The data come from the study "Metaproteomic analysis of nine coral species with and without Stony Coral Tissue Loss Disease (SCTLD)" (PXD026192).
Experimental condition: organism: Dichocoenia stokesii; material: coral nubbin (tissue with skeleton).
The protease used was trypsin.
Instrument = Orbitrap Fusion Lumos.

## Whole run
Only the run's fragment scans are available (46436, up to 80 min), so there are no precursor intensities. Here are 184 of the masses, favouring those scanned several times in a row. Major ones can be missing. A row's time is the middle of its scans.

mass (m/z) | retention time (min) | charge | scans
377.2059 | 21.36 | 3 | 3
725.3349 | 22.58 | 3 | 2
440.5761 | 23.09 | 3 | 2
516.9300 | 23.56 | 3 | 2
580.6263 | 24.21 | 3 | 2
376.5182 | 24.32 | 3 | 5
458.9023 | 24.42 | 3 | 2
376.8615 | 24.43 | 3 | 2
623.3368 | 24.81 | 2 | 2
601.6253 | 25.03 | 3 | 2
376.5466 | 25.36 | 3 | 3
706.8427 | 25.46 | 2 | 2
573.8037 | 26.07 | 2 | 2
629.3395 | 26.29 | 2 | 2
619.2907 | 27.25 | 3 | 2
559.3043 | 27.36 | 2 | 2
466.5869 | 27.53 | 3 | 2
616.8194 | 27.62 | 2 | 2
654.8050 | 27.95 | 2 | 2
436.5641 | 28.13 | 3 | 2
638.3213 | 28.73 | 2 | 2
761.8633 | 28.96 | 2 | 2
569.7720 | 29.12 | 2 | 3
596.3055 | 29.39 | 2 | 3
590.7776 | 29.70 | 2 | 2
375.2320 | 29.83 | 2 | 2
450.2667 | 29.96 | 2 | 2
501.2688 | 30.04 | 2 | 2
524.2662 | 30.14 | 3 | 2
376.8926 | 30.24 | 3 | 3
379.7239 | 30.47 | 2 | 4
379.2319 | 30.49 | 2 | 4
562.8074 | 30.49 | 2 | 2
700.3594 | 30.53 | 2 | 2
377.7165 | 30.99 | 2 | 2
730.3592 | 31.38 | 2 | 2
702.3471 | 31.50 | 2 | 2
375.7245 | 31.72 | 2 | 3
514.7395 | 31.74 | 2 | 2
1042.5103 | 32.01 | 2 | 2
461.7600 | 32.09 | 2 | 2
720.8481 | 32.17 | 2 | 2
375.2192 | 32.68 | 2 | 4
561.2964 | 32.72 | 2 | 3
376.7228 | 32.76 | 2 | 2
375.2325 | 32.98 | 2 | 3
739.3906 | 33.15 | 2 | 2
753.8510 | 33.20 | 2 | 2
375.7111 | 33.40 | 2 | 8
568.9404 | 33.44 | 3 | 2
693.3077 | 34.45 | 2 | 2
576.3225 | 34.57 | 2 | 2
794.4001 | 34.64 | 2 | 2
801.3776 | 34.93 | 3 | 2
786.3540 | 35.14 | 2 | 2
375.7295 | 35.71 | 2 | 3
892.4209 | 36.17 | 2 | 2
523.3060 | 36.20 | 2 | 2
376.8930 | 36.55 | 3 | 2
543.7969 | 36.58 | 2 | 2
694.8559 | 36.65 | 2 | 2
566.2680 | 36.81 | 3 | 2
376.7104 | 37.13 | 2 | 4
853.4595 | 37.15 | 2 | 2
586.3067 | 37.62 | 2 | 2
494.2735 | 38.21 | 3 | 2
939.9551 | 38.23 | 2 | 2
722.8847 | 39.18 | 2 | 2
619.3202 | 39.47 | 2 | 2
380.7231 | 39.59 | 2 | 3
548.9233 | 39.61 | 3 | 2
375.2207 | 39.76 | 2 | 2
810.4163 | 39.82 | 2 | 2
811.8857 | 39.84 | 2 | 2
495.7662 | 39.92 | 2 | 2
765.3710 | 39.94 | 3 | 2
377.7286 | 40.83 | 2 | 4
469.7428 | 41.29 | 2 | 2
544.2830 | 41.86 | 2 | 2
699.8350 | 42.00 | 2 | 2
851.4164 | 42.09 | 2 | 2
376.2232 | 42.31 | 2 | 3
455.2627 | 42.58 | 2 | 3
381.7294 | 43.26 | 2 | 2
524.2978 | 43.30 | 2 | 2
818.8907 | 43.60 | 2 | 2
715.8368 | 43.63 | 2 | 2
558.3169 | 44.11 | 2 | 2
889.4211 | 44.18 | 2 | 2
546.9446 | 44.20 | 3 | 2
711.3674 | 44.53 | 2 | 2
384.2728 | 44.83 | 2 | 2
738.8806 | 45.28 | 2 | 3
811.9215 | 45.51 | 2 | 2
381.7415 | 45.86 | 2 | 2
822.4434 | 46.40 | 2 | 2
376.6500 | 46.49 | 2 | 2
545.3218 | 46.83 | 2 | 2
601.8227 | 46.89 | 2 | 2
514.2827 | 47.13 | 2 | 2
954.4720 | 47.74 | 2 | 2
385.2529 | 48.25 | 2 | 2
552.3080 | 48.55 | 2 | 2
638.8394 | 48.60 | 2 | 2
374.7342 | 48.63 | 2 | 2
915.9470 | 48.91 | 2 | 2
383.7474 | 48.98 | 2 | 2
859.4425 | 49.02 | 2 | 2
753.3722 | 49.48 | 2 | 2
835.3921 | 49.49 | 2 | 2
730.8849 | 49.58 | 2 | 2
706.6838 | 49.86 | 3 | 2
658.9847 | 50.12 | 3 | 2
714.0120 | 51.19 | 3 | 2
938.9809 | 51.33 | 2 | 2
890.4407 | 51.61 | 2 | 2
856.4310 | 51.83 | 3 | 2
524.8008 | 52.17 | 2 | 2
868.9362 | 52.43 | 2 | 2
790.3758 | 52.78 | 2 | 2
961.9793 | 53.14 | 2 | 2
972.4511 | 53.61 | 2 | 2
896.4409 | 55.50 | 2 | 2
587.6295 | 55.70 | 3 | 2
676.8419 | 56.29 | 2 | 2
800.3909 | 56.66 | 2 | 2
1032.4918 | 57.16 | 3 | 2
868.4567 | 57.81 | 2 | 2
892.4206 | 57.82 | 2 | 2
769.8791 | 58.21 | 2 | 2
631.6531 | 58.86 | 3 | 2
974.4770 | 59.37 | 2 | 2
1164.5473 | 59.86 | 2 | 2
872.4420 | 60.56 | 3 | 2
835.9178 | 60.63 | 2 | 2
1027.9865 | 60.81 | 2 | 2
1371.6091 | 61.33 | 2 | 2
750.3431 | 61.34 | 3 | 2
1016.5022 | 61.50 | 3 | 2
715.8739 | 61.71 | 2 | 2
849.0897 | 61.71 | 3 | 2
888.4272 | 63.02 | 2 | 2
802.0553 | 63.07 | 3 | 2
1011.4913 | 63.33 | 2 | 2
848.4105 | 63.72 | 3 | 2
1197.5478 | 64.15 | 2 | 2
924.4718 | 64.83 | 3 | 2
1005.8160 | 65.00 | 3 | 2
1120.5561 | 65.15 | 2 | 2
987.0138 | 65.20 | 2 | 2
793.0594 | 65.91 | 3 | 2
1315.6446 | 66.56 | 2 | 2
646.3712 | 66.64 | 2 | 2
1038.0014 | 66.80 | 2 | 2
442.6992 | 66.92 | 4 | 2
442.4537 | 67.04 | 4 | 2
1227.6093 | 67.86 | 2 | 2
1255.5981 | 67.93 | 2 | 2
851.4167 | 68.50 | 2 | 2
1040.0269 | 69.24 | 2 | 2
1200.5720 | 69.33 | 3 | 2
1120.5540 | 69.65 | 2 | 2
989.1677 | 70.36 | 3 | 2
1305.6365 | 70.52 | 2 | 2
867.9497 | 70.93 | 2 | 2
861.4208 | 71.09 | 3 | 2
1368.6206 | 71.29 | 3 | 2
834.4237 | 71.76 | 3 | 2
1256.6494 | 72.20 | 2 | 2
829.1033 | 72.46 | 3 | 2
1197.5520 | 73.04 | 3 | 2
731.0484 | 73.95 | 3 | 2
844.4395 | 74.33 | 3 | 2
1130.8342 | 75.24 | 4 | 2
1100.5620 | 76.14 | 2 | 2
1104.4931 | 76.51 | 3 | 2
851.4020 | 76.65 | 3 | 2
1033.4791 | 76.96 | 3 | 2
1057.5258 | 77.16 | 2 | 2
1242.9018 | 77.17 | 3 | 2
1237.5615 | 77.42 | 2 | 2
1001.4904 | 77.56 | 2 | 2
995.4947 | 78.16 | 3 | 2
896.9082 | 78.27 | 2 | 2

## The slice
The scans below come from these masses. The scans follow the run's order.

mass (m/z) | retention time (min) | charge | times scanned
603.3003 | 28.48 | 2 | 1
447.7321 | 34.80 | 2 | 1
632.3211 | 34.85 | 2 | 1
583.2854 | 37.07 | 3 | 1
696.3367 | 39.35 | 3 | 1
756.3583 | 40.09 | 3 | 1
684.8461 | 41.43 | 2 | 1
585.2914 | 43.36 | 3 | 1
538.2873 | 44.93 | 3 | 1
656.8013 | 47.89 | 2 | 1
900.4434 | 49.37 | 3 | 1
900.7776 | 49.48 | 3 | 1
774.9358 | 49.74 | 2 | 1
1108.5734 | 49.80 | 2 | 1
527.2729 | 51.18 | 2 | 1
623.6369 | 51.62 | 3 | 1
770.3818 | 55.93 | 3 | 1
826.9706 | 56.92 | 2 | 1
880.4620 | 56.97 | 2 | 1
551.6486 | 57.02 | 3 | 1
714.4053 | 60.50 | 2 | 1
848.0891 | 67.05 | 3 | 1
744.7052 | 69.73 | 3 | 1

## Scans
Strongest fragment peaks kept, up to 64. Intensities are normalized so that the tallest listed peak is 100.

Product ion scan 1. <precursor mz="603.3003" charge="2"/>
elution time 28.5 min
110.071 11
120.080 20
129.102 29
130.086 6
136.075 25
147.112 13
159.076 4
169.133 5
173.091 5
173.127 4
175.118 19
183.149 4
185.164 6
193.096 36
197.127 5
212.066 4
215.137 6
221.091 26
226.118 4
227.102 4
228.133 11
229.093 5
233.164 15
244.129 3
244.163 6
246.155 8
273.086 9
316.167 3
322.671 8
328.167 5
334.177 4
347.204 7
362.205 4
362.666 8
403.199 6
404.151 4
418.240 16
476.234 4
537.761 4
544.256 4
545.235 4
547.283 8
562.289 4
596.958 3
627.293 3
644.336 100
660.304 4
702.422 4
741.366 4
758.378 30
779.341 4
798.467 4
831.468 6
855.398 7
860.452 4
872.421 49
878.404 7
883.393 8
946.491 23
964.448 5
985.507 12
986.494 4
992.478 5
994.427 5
Fragment assignments: 175.118 y1 +R | 246.155 y2 +A | 347.204 y3 +T | 418.240 y4 +A | 547.283 y5 +E | 644.336 y6 +P | 322.671 y6²⁺ | 758.378 y7 +N | 872.421 y8 +N | 985.507 y9 +L | 221.091 b2 +GY | 334.177 b3 +L | 855.398 y8-NH3 | 316.167 b3-H2O | 544.256 b5-H2O | 545.235 b5-NH3 | 193.096 a2 | 173.091 AT internal | 226.118 ATA-H2O internal | 227.102 PE internal | 228.133 LN internal | 229.093 NN internal | 244.129 ATA internal | 136.075 Y immonium
Proposed peptide: GYLNNPEATAR (confidence 0.99)

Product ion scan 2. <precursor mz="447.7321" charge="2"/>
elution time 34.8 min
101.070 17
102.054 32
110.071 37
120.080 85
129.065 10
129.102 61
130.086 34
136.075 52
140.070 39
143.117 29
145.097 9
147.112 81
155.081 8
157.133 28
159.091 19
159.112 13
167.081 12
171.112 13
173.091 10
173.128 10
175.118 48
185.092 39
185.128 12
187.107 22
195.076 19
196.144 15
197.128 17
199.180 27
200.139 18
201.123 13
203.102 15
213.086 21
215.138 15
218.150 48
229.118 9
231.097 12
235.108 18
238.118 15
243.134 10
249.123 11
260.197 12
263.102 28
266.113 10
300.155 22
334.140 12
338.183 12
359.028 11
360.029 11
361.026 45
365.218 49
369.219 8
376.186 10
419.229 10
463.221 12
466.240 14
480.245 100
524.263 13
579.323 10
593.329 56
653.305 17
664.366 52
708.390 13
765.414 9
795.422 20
Fragment assignments: 147.112 y1 +K | 218.150 y2 +A | 365.218 y3 +F | 480.245 y4 +D | 593.329 y5 +L | 664.366 y6 +A | 765.414 y7 +T | 231.097 b2 +ET | 129.102 y1-H2O | 130.086 y1-NH3 | 200.139 y2-H2O | 201.123 y2-NH3 | 463.221 y4-NH3 | 213.086 b2-H2O | 102.054 a1 | 203.102 a2 | 300.155 ALD internal | 334.140 DFA internal | 376.186 LDF internal | 120.080 F immonium
Proposed peptide: ETALDFAK (confidence 0.99)

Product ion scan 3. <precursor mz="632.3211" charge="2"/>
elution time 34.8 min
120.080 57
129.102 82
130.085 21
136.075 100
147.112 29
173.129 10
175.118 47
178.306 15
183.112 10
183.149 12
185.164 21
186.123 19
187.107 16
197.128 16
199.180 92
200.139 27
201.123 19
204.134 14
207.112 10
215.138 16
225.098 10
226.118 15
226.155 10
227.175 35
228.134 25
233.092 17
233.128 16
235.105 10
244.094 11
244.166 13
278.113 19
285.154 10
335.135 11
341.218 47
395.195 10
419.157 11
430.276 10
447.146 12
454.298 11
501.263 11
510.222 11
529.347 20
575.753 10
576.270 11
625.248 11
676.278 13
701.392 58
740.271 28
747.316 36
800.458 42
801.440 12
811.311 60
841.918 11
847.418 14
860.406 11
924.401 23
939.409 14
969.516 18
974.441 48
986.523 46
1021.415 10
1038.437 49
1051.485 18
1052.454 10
Fragment assignments: 175.118 y1 +R | 430.276 y4 +VVG | 529.347 y5 +V | 701.392 y7 +GD | 800.458 y8 +V | 986.523 y10 +GE | 278.113 b2 +YN | 335.135 b3 +G | 447.146 b4-NH3 | 136.075 Y immonium
Proposed peptide: YNGEVGDVVVGR (confidence 0.99)
Apparently also in the isolation window: LINLADDDM(+15.99)TK, charge 2, m/z 632.81; its peaks: 147.112 y1 | 227.175 b2 | 341.218 b3 | 395.195 y3 | 454.298 b4 | 510.222 y4 | 625.248 y5 | 740.271 y6 | 811.311 y7 | 924.401 y8 | 1038.437 y9

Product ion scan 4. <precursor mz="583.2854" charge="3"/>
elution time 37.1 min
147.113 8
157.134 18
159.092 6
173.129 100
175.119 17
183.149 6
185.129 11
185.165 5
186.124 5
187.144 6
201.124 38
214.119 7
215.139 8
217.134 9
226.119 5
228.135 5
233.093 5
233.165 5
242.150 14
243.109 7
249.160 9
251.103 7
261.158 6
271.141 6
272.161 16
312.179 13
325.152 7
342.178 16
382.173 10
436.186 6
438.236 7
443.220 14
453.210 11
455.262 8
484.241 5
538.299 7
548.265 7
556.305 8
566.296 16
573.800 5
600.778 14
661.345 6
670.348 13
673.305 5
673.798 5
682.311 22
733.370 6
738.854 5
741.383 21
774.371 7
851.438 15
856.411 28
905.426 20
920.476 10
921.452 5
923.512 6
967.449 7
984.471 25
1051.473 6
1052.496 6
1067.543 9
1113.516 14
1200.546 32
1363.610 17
Fragment assignments: 175.119 y1 +R | 312.179 y2 +H | 443.220 y3 +M | 556.305 y4 +L | 670.348 y5 +N | 741.383 y6 +A | 856.411 y7 +D | 984.471 y8 +Q | 1113.516 y9 +E | 1200.546 y10 +S | 600.778 y10²⁺ | 1363.610 y11 +Y | 682.311 y11²⁺ | 738.854 y12²⁺ +I | 774.371 y13²⁺ +A | 201.124 b2 +TV | 272.161 b3 +A | 967.449 y8-NH3 | 673.305 y11-H2O²⁺ | 673.798 y11-NH3²⁺ | 173.129 a2 | 157.134 AI-CO internal | 185.129 AI internal | 228.135 NL internal | 233.093 YS-H2O internal | 251.103 YS internal
Proposed peptide: TVAIYSEQDANLMHR (confidence 0.99)

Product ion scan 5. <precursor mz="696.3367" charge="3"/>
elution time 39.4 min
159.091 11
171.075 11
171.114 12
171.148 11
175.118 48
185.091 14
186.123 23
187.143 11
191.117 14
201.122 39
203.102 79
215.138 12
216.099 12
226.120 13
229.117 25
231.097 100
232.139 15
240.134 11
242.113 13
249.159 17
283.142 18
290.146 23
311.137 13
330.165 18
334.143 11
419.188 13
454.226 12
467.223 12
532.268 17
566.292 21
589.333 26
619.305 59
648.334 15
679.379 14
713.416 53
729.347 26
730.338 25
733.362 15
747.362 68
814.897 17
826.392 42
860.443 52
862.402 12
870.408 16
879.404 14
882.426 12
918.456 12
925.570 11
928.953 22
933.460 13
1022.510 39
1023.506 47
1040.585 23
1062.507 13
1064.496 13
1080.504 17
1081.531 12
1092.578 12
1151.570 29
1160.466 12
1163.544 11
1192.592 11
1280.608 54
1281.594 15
Fragment assignments: 175.118 y1 +R | 290.146 y2 +D | 419.188 y3 +E | 532.268 y4 +I | 619.305 y5 +S | 747.362 y6 +Q | 860.443 y7 +L | 1023.506 y8 +Y | 1151.570 y9 +Q | 1280.608 y10 +E | 733.362 y12²⁺ +GK | 814.897 y13²⁺ +Y | 928.953 y15²⁺ +VE | 231.097 b2 +TE | 330.165 b3 +V | 1064.496 b9 | 729.347 y6-H2O | 730.338 y6-NH3 | 870.408 y14-H2O²⁺ | 826.392 b14-NH3²⁺ | 203.102 a2 | 186.123 GK internal | 201.122 SI internal | 216.099 QS internal | 229.117 EV internal
Proposed peptide: TEVEYGKEQYLQSIEDR (confidence 0.99)

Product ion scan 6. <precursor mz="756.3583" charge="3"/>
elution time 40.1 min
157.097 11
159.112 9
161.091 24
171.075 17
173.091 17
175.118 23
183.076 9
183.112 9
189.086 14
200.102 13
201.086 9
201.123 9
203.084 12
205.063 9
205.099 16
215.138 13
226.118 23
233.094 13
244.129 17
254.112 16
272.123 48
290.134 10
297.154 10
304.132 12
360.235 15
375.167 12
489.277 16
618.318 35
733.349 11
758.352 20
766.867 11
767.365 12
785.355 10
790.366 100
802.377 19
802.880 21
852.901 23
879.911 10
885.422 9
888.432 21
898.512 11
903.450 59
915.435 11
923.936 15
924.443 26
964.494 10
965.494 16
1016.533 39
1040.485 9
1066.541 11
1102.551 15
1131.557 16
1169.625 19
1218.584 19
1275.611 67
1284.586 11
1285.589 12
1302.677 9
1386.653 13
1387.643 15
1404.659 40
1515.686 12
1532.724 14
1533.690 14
Fragment assignments: 360.235 y3 +RGK | 489.277 y4 +E | 618.318 y5 +E | 733.349 y6 +D | 790.366 y7 +G | 903.450 y8 +L | 1016.533 y9 +L | 1131.557 y10 +D | 1218.584 y11 +S | 1275.611 y12 +G | 1404.659 y13 +E | 1532.724 y14 +Q | 766.867 y14²⁺ | 802.377 y15²⁺ +A | 852.901 y16²⁺ +T | 888.432 y17²⁺ +A | 923.936 y18²⁺ +A | 189.086 b2 +TS | 290.134 b3 +T | 1386.653 y13-H2O | 1387.643 y13-NH3 | 1515.686 y14-NH3 | 758.352 y14-NH3²⁺ | 879.911 y17-NH3²⁺ | 915.435 y18-NH3²⁺ | 171.075 b2-H2O | 272.123 b3-H2O | 161.091 a2 | 173.091 AT internal | 200.102 AQ internal | 203.084 MA internal | 205.099 TM-CO internal | 226.118 AAT-H2O internal | 233.094 TM internal | 244.129 AAT internal | 304.132 TMA internal | 375.167 TMAA internal | 767.365 y14²⁺ isotope | 802.880 y15²⁺ isotope | 924.443 y18²⁺ isotope
Proposed peptide: TSTMAATAQEGSDLLGDEERGK (confidence 0.90)

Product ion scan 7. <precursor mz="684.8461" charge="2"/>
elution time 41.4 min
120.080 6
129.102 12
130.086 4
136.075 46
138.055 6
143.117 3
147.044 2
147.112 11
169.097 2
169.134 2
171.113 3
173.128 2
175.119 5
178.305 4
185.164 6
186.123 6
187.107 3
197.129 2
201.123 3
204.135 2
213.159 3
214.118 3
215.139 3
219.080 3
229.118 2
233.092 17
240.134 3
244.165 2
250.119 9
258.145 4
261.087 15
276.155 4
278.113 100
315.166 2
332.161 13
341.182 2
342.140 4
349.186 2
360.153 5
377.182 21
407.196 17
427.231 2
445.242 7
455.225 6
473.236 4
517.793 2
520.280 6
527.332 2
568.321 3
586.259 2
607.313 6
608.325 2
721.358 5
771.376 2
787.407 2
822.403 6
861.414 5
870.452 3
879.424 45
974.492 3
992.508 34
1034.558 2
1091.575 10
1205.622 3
Fragment assignments: 147.112 y1 +K | 276.155 y2 +E | 407.196 y3 +M | 520.280 y4 +I | 607.313 y5 +S | 721.358 y6 +N | 822.403 y7 +T | 879.424 y8 +G | 992.508 y9 +L | 1091.575 y10 +V | 1205.622 y11 +N | 278.113 b2 +YN | 377.182 b3 +V | 129.102 y1-H2O | 130.086 y1-NH3 | 258.145 y2-H2O | 861.414 y8-H2O | 974.492 y9-H2O | 261.087 b2-NH3 | 360.153 b3-NH3 | 473.236 b4-NH3 | 250.119 a2 | 349.186 a3 | 143.117 LG-CO internal | 171.113 LG internal | 173.128 SI-CO internal | 185.164 VL-CO internal | 186.123 NV-CO internal | 201.123 SI internal | 213.159 VL internal | 214.118 NV internal | 315.166 NSI internal | 136.075 Y immonium
Proposed peptide: YNVLGTNSIMEK (confidence 0.99)

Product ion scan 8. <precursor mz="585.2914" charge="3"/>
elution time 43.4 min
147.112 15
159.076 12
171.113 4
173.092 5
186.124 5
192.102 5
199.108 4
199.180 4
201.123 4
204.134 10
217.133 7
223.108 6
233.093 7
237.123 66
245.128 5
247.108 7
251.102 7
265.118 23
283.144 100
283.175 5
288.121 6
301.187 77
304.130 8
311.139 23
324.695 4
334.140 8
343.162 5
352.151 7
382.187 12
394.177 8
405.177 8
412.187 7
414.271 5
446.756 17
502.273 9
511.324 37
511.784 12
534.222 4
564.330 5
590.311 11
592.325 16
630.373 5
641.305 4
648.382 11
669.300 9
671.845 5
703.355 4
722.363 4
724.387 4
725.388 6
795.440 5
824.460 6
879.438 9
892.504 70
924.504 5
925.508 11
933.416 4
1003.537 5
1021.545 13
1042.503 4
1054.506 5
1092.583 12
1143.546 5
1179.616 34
Fragment assignments: 147.112 y1 +K | 204.134 y2 +G | 301.187 y3 +P | 414.271 y4 +L | 511.324 y5 +P | 648.382 y6 +H | 324.695 y6²⁺ | 892.504 y8 +PF | 446.756 y8²⁺ | 1021.545 y9 +E | 1092.583 y10 +A | 1179.616 y11 +S | 590.311 y11²⁺ | 671.845 y12²⁺ +Y | 722.363 y13²⁺ +T | 311.139 b2 +FY | 412.187 b3 +T | 186.124 y2-H2O | 283.175 y3-H2O | 1003.537 y9-H2O | 502.273 y9-H2O²⁺ | 394.177 b3-H2O | 283.144 a2 | 159.076 SA internal | 217.133 PF-CO internal | 223.108 YS-CO internal | 233.093 YS-H2O internal | 237.123 YT-CO internal | 245.128 PF internal | 247.108 YT-H2O internal | 251.102 YS internal | 265.118 YT internal | 288.121 SAE internal | 334.140 TYS-H2O internal | 352.151 TYS internal | 382.187 PFH internal | 592.325 PFHPL internal
Proposed peptide: FYTYSAEPFHPLPGK (confidence 0.99)

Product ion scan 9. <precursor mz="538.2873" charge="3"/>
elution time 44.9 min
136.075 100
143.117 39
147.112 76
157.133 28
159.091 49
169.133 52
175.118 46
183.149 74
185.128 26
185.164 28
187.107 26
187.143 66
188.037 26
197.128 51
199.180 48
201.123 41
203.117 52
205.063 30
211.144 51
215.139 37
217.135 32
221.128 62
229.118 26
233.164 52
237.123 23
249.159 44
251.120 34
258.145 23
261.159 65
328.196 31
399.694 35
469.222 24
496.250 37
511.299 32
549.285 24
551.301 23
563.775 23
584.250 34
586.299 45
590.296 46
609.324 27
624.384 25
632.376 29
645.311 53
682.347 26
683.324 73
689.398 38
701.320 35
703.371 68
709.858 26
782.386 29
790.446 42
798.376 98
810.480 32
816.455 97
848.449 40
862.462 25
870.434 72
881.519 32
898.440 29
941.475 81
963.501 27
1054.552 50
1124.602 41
Fragment assignments: 175.118 y1 +R | 469.222 y3 +MY | 584.250 y4 +D | 683.324 y5 +V | 782.386 y6 +V | 563.775 y9²⁺ +TDK | 645.311 y10²⁺ +Y | 211.144 b2 +LP | 703.371 b6 | 183.149 a2 | 136.075 Y immonium
Proposed peptide: LPIYTDKVVDMYR (confidence 0.99)

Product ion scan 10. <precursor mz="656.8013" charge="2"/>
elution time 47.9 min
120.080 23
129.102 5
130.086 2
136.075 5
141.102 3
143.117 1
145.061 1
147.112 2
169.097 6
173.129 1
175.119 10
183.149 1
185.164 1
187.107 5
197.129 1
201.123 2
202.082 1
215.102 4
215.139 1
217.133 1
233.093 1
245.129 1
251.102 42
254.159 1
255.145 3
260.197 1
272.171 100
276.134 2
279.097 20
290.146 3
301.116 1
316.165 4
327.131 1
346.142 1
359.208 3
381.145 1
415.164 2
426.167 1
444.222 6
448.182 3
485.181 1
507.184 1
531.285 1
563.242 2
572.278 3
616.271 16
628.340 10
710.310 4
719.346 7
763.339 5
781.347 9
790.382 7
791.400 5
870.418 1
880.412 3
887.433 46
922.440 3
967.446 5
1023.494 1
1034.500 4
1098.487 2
Fragment assignments: 175.119 y1 +R | 272.171 y2 +P | 444.222 y4 +GD | 572.278 y5 +Q | 719.346 y6 +F | 790.382 y7 +A | 887.433 y8 +P | 1034.500 y9 +F | 279.097 b2 +DY | 426.167 b3 +F | 254.159 y2-H2O | 255.145 y2-NH3 | 251.102 a2 | 141.102 PA-CO internal | 169.097 PA internal | 217.133 FP-CO internal | 245.129 FP internal | 276.134 FQ internal | 301.116 QGD internal | 316.165 FPA internal | 448.182 FQGD internal | 616.271 PAFQGD internal | 120.080 F immonium | 136.075 Y immonium
Proposed peptide: DYFPAFQGDPR (confidence 0.99)

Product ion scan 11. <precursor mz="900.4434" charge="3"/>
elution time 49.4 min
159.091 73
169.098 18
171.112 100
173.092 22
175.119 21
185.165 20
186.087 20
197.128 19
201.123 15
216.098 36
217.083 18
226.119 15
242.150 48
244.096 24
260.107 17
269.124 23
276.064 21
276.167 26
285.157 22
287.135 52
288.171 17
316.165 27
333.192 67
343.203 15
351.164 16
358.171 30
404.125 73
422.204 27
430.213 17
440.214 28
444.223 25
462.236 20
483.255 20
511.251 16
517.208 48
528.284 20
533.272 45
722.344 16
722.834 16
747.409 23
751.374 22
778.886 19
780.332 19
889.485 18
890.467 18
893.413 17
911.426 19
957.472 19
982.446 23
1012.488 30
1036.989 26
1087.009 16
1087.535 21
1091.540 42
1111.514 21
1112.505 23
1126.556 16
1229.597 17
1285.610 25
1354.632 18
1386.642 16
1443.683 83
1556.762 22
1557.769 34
Fragment assignments: 333.192 y2 +WK | 462.236 y3 +E | 533.272 y4 +A | 747.409 y6 +TI | 889.485 y8 +AA | 1091.540 y10 +SD | 1285.610 y12 +GH | 1386.642 y13 +T | 1443.683 y14 +G | 722.344 y14²⁺ | 1556.762 y15 +I | 778.886 y15²⁺ | 1036.989 y19²⁺ | 1229.597 y23²⁺ | 171.112 b2 +VA | 242.150 b3 +A | 343.203 b4 +T | 528.284 b6 +NA | 316.165 y2-NH3 | 444.223 y3-H2O | 890.467 y17-H2O²⁺ | 440.214 b5-NH3 | 511.251 b6-NH3 | 173.092 AT internal | 186.087 NA internal | 216.098 TN internal | 260.107 VC(+57.02) internal | 269.124 ATN-H2O internal | 276.064 C(+57.02)D internal | 285.157 NAV internal | 287.135 ATN internal | 358.171 AATN internal | 404.125 C(+57.02)DQ internal | 517.208 C(+57.02)DQL internal | 159.091 W immonium | 1557.769 y15 isotope
Proposed peptide: VAATNAVC(+57.02)DQLIGTGHSDAATIAEWK (confidence 0.99)

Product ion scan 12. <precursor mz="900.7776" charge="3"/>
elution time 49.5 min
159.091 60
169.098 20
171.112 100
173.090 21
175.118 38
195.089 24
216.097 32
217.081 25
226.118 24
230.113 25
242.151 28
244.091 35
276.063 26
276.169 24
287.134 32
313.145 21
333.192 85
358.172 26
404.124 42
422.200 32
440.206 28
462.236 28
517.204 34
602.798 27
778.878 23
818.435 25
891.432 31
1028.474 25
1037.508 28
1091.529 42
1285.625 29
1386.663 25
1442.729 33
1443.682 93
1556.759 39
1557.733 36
Fragment assignments: 333.192 y2 +WK | 462.236 y3 +E | 818.435 y7 | 1091.529 y10 +SDA | 1285.625 y12 +GH | 1386.663 y13 +T | 1443.682 y14 +G | 1556.759 y15 +I | 778.878 y15²⁺ | 171.112 b2 +VA | 242.151 b3 +A | 1028.474 y19-NH3²⁺ | 440.206 b5-NH3 | 173.090 AT internal | 195.089 GH internal | 216.097 TN internal | 244.091 DQ internal | 276.063 C(+57.02)D internal | 287.134 ATN internal | 358.172 AATN internal | 404.124 C(+57.02)DQ internal | 517.204 C(+57.02)DQL internal | 159.091 W immonium
Proposed peptide: VAATNAVC(+57.02)DQLIGTGHSDAATIAEWK via the M+1 peak (confidence 0.85)

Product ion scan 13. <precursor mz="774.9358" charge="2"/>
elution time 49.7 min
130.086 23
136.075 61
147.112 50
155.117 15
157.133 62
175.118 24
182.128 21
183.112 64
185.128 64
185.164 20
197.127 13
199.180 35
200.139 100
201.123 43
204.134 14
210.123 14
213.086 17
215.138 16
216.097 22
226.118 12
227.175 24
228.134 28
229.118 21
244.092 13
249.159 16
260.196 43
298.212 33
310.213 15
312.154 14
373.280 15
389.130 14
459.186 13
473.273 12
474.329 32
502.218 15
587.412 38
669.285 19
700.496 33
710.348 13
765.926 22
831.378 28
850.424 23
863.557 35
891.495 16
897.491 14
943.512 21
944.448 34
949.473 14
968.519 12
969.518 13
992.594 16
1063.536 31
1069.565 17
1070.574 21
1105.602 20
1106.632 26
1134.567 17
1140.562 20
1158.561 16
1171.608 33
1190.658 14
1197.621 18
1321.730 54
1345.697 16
Fragment assignments: 147.112 y1 +K | 260.196 y2 +I | 373.280 y3 +I | 474.329 y4 +T | 587.412 y5 +I | 700.496 y6 +I | 863.557 y7 +Y | 992.594 y8 +E | 1106.632 y9 +N | 1321.730 y11 +TN | 228.134 b2 +QV | 130.086 y1-NH3 | 210.123 b2-H2O | 312.154 b3-NH3 | 669.285 b6-NH3 | 944.448 b8-H2O | 200.139 a2 | 765.926 precursor-H2O²⁺ | 183.112 VT-H2O internal | 197.127 IT-H2O internal | 199.180 II-CO internal | 201.123 VT internal | 215.138 IT internal | 216.097 TN internal | 227.175 II internal | 244.092 NE internal | 459.186 TNNE internal | 136.075 Y immonium
Proposed peptide: QVTNNEYIITIIK (confidence 0.99)

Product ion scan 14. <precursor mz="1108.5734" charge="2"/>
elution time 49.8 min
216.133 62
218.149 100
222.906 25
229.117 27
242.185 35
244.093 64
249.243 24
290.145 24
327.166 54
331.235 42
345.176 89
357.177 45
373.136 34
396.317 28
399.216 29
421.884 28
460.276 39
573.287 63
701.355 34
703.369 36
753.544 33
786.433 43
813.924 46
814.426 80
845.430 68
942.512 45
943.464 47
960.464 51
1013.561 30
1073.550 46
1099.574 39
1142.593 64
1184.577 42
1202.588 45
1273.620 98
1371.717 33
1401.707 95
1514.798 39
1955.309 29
Fragment assignments: 218.149 y2 +AK | 331.235 y3 +I | 460.276 y4 +E | 703.369 y6 +NE | 845.430 y8 +AA | 960.464 y9 +D | 1073.550 y10 +L | 216.133 b2 +SK | 345.176 b3 +E | 1142.593 b10 | 327.166 b3-H2O | 357.177 DQL internal | 373.136 NEE internal
Proposed peptide: SKEVDQLRADLDAANEEIAK via the M+1 peak (confidence 0.90)

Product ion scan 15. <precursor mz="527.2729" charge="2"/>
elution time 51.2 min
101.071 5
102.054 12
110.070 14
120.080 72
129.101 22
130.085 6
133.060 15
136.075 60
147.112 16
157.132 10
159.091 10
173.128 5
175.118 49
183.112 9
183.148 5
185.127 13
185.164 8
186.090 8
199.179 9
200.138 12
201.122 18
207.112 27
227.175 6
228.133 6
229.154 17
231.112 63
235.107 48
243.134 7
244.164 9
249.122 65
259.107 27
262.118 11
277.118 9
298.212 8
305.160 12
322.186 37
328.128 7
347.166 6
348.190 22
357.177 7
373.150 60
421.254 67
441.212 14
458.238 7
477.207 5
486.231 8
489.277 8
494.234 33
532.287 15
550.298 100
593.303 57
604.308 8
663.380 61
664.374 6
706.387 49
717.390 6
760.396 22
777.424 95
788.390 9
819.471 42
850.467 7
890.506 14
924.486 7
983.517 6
Fragment assignments: 175.118 y1 +R | 322.186 y2 +F | 421.254 y3 +V | 550.298 y4 +E | 663.380 y5 +L | 777.424 y6 +N | 924.486 y7 +F | 277.118 b2 +EF | 305.160 y2-NH3 | 532.287 y4-H2O | 760.396 y6-NH3 | 259.107 b2-H2O | 373.150 b3-H2O | 486.231 b4-H2O | 102.054 a1 | 249.122 a2 | 200.138 NL-CO internal | 228.133 NL internal | 243.134 LE internal | 262.118 FN internal | 357.177 NLE internal | 120.080 F immonium
Proposed peptide: EFNLEVFR (confidence 0.99)

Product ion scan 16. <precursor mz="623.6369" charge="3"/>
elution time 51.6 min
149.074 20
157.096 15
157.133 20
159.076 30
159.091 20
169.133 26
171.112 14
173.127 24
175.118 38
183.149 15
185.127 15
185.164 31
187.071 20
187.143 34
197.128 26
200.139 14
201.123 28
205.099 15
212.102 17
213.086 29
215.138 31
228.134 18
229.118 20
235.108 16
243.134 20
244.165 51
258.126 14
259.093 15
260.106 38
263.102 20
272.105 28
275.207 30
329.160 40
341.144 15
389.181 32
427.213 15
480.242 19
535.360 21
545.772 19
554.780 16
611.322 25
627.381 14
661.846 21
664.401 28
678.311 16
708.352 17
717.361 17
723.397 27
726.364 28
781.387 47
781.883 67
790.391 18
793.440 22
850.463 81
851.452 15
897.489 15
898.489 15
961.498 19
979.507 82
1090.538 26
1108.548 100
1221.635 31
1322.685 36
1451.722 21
Fragment assignments: 275.207 y2 +KK | 535.360 y4 +FL | 664.401 y5 +E | 793.440 y6 +E | 850.463 y7 +G | 979.507 y8 +E | 1108.548 y9 +E | 554.780 y9²⁺ | 1221.635 y10 +I | 611.322 y10²⁺ | 1322.685 y11 +T | 661.846 y11²⁺ | 1451.722 y12 +E | 726.364 y12²⁺ | 790.391 y13²⁺ +Q | 159.076 b2 +GT | 961.498 y8-H2O | 1090.538 y9-H2O | 545.772 y9-H2O²⁺ | 717.361 y12-H2O²⁺ | 781.387 y13-H2O²⁺ | 781.883 y13-NH3²⁺ | 272.105 b3-H2O | 187.071 EG internal | 187.143 TI-CO internal | 197.128 TI-H2O internal | 215.138 TI internal | 243.134 IE internal | 259.093 EE internal | 260.106 MQ internal
Proposed peptide: GTMQETIEEGEEFLKK (confidence 0.99)

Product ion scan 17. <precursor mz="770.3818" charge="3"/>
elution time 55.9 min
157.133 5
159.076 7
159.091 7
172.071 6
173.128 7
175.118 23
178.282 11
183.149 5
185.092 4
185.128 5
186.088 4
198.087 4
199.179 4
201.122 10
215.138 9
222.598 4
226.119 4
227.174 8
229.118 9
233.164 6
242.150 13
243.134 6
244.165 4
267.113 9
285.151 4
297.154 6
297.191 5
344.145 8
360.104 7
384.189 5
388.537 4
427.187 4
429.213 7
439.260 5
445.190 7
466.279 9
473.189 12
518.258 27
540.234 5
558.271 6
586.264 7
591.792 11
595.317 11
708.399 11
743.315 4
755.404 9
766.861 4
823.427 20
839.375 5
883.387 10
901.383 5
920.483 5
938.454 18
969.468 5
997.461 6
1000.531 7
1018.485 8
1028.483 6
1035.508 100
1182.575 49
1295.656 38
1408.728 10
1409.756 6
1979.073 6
Fragment assignments: 175.118 y1 +R | 466.279 y3 +YK | 595.317 y4 +E | 708.399 y5 +I | 823.427 y6 +D | 938.454 y7 +D | 1035.508 y8 +P | 518.258 y8²⁺ | 1182.575 y9 +F | 591.792 y9²⁺ | 1295.656 y10 +I | 1408.728 y11 +I | 159.076 b2 +GT | 429.213 b5 +GNV | 901.383 b9 | 1018.485 y8-NH3 | 198.087 b3-H2O | 540.234 b6-H2O | 172.071 GN internal | 199.179 LI-CO internal | 201.122 VE-CO internal | 215.138 IE-CO internal | 227.174 LI internal | 229.118 VE internal | 243.134 IE internal | 344.145 VED internal | 360.104 EDD internal | 473.189 EDDL internal
Proposed peptide: GTGNVEDDLIIFPDDIEYKR (confidence 0.99)

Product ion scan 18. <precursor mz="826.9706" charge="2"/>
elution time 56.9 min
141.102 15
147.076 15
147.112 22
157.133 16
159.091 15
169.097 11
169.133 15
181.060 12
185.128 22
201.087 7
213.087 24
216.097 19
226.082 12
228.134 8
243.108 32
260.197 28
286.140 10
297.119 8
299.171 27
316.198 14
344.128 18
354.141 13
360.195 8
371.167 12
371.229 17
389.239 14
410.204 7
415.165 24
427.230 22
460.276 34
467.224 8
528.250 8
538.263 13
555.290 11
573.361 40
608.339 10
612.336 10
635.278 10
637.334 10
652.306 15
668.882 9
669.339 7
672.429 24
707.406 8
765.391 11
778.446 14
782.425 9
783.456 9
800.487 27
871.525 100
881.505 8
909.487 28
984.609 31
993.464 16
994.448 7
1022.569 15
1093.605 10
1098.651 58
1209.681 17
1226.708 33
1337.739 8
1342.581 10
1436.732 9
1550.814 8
Fragment assignments: 147.112 y1 +K | 260.197 y2 +L | 389.239 y3 +E | 460.276 y4 +A | 573.361 y5 +L | 672.429 y6 +V | 800.487 y7 +Q | 871.525 y8 +A | 984.609 y9 +I | 1098.651 y10 +N | 1226.708 y11 +Q | 185.128 b2 +LA | 299.171 b3 +N | 427.230 b4 +Q | 555.290 b5 +Q | 371.229 y3-H2O | 783.456 y7-NH3 | 1209.681 y11-NH3 | 1337.739 y12-NH3 | 668.882 y12-H2O²⁺ | 410.204 b4-NH3 | 538.263 b5-NH3 | 652.306 b6-NH3 | 765.391 b7-NH3 | 157.133 a2 | 201.087 AE internal | 228.134 NI internal | 243.108 NQ internal | 371.167 NQQ internal
Proposed peptide: LANQQNIAQVLAELK (confidence 0.99)
Apparently also in the isolation window: SQPDMAIMAVNTFVK, charge 2, m/z 826.41; its peaks: 216.097 b2 | 608.339 y5 | 707.406 y6 | 778.446 y7 | 909.487 y8 | 1022.569 y9 | 1093.605 y10 | 1436.732 y13

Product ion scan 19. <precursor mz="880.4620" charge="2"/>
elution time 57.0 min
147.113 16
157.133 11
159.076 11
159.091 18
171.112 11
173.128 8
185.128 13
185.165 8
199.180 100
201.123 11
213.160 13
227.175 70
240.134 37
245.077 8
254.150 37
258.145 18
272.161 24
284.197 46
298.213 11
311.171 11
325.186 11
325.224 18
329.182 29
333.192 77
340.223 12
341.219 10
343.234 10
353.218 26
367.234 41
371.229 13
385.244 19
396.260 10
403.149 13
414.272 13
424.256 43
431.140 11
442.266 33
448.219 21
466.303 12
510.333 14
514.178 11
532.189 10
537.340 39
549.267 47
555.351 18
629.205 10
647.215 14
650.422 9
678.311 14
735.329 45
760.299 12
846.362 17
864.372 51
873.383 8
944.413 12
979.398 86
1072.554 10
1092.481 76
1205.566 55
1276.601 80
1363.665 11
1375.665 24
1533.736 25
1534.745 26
Fragment assignments: 147.113 y1 +K | 333.192 y2 +W | 448.219 y3 +D | 549.267 y4 +T | 678.311 y5 +E | 735.329 y6 +G | 864.372 y7 +E | 979.398 y8 +D | 1092.481 y9 +I | 1205.566 y10 +L | 1276.601 y11 +A | 1375.665 y12 +V | 1533.736 y14 +GT | 227.175 b2 +IL | 284.197 b3 +G | 385.244 b4 +T | 555.351 b6 +VA | 846.362 y7-H2O | 367.234 b4-H2O | 466.303 b5-H2O | 537.340 b6-H2O | 650.422 b7-H2O | 199.180 a2 | 157.133 AL-CO internal | 159.076 GT internal | 171.112 LG internal | 173.128 TV-CO internal | 185.128 AL internal | 201.123 TV internal | 240.134 GTV-H2O internal | 245.077 DE internal | 254.150 LGT-H2O internal | 258.145 GTV internal | 272.161 LGT internal | 298.213 ALI internal | 329.182 GTVA internal | 371.229 LGTV internal | 431.140 DEGE internal | 159.091 W immonium | 1534.745 y14 isotope
Proposed peptide: ILGTVALIDEGETDWK (confidence 0.99)

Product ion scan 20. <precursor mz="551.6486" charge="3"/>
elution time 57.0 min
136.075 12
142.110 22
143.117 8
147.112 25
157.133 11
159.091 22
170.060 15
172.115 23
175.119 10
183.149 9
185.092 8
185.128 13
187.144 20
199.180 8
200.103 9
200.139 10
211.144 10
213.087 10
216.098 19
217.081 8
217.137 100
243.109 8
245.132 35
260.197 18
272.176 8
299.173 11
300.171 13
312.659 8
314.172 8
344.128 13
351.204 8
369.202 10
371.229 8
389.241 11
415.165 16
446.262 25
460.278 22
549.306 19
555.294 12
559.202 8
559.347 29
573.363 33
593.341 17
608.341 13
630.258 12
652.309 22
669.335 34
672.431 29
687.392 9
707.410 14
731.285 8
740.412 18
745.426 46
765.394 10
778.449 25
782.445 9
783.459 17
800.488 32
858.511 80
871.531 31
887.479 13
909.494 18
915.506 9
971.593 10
Same neutral mass as scan 18, in a different charge state and at about the same time. Shared peaks include scan 18's y1, y2, y3, y4, y5, y6, y7 and y8.
Fragment assignments: 147.112 y1 +K | 260.197 y2 +L | 389.241 y3 +E | 460.278 y4 +A | 573.363 y5 +L | 672.431 y6 +V | 800.488 y7 +Q | 871.531 y8 +A | 185.128 b2 +LA | 299.173 b3 +N | 555.294 b5 +QQ | 669.335 b6 +N | 371.229 y3-H2O | 783.459 y7-NH3 | 652.309 b6-NH3 | 765.394 b7-NH3 | 157.133 a2 | 314.172 LAE internal
Proposed peptide: LANQQNIAQVLAELK (confidence 0.99)

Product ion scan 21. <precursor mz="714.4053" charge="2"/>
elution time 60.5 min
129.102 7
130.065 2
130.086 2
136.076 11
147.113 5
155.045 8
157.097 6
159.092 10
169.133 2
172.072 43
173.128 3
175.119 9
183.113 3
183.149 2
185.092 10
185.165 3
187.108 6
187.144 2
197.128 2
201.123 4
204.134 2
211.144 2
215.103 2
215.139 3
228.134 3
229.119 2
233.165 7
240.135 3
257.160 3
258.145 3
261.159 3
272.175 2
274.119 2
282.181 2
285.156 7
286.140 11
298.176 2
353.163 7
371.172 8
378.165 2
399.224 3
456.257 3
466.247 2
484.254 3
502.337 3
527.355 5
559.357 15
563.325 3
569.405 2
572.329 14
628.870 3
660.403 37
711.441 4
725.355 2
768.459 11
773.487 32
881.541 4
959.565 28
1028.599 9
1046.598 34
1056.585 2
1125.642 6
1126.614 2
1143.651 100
Fragment assignments: 175.119 y1 +R | 502.337 y4 +TLI | 559.357 y5 +G | 660.403 y6 +T | 773.487 y7 +L | 959.565 y8 +W | 1046.598 y9 +S | 1143.651 y10 +P | 572.329 y10²⁺ | 628.870 y11²⁺ +I | 172.072 b2 +GN | 285.156 b3 +I | 1125.642 y10-H2O | 1126.614 y10-NH3 | 563.325 y10-H2O²⁺ | 155.045 b2-NH3 | 257.160 a3 | 157.097 PS-CO internal | 183.149 IP-CO internal | 185.092 PS internal | 187.144 LT-CO internal | 197.128 LT-H2O internal | 211.144 IP internal | 215.139 LT internal | 228.134 NI internal | 274.119 SW internal | 298.176 IPS internal | 353.163 PSW-H2O internal | 371.172 PSW internal | 484.254 IPSW internal | 159.092 W immonium
Proposed peptide: GNIPSWLTGTLIR (confidence 0.99)

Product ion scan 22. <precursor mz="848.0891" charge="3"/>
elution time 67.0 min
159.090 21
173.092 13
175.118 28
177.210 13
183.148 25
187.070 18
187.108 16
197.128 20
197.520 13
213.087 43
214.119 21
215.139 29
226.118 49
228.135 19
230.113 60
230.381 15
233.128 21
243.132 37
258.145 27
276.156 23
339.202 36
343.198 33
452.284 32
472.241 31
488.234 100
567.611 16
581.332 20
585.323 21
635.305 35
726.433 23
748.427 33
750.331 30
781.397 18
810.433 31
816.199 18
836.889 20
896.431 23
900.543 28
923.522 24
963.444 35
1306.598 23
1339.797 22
Fragment assignments: 276.156 y2 +EK | 488.234 y4 +PD | 635.305 y5 +F | 750.331 y6 +D | 963.444 y8 +NV | 230.113 b2 +TQ | 343.198 b3 +L | 472.241 b4 +E | 585.323 b5 +I | 810.433 b7 +PQ | 923.522 b8 +L | 258.145 y2-H2O | 213.087 b2-NH3 | 214.119 VN internal | 215.139 LE-CO internal | 226.118 PQ internal | 243.132 LE internal | 339.202 IPQ internal | 581.332 PQLLE internal
Proposed peptide: TQLEIPQLLEAEDVNVDFPDEK (confidence 0.99)

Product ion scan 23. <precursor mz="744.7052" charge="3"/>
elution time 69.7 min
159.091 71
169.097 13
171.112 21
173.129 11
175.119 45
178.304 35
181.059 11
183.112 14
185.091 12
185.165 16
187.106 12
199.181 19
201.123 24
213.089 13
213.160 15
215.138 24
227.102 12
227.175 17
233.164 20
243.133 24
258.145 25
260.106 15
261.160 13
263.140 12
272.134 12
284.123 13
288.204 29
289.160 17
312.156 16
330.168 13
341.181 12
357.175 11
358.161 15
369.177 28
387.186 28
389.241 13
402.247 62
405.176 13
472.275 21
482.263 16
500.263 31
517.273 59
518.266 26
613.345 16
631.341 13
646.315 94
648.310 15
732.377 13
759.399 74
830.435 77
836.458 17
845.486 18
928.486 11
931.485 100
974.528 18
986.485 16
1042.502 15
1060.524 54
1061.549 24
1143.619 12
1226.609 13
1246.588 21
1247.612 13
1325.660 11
Fragment assignments: 175.119 y1 +R | 289.160 y2 +N | 402.247 y3 +L | 517.273 y4 +D | 646.315 y5 +E | 759.399 y6 +L | 830.435 y7 +A | 931.485 y8 +T | 1060.524 y9 +E | 1246.588 y10 +W | 171.112 b2 +LG | 258.145 b3 +S | 387.186 b4 +E | 500.263 b5 +I | 613.345 b6 +L | 986.485 b9 +MQN | 272.134 y2-NH3 | 1042.502 y9-H2O | 369.177 b4-H2O | 482.263 b5-H2O | 472.275 a5 | 199.181 IL-CO internal | 215.138 EI-CO internal | 227.175 IL internal | 243.133 EI internal | 260.106 MQ internal | 312.156 SEI-H2O internal | 330.168 SEI internal | 358.161 LED internal | 159.091 W immonium
Proposed peptide: LGSEILMQNWETALEDLNR (confidence 0.99)

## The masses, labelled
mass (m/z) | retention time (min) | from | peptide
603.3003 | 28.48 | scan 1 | GYLNNPEATAR
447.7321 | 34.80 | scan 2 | ETALDFAK
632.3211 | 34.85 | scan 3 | YNGEVGDVVVGR
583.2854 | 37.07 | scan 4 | TVAIYSEQDANLMHR
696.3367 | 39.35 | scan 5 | TEVEYGKEQYLQSIEDR
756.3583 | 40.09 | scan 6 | TSTMAATAQEGSDLLGDEERGK
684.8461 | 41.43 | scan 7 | YNVLGTNSIMEK
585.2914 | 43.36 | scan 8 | FYTYSAEPFHPLPGK
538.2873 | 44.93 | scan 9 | LPIYTDKVVDMYR
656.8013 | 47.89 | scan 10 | DYFPAFQGDPR
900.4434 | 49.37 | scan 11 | VAATNAVC(+57.02)DQLIGTGHSDAATIAEWK
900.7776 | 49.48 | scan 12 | VAATNAVC(+57.02)DQLIGTGHSDAATIAEWK via the M+1 peak
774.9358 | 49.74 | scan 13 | QVTNNEYIITIIK
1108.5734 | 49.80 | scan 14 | SKEVDQLRADLDAANEEIAK via the M+1 peak
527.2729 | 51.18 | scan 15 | EFNLEVFR
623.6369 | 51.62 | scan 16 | GTMQETIEEGEEFLKK
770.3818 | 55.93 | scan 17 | GTGNVEDDLIIFPDDIEYKR
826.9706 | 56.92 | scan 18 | LANQQNIAQVLAELK
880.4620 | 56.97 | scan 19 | ILGTVALIDEGETDWK
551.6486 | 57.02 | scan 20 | LANQQNIAQVLAELK
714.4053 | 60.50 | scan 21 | GNIPSWLTGTLIR
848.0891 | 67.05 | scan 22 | TQLEIPQLLEAEDVNVDFPDEK
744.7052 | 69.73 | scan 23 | LGSEILMQNWETALEDLNR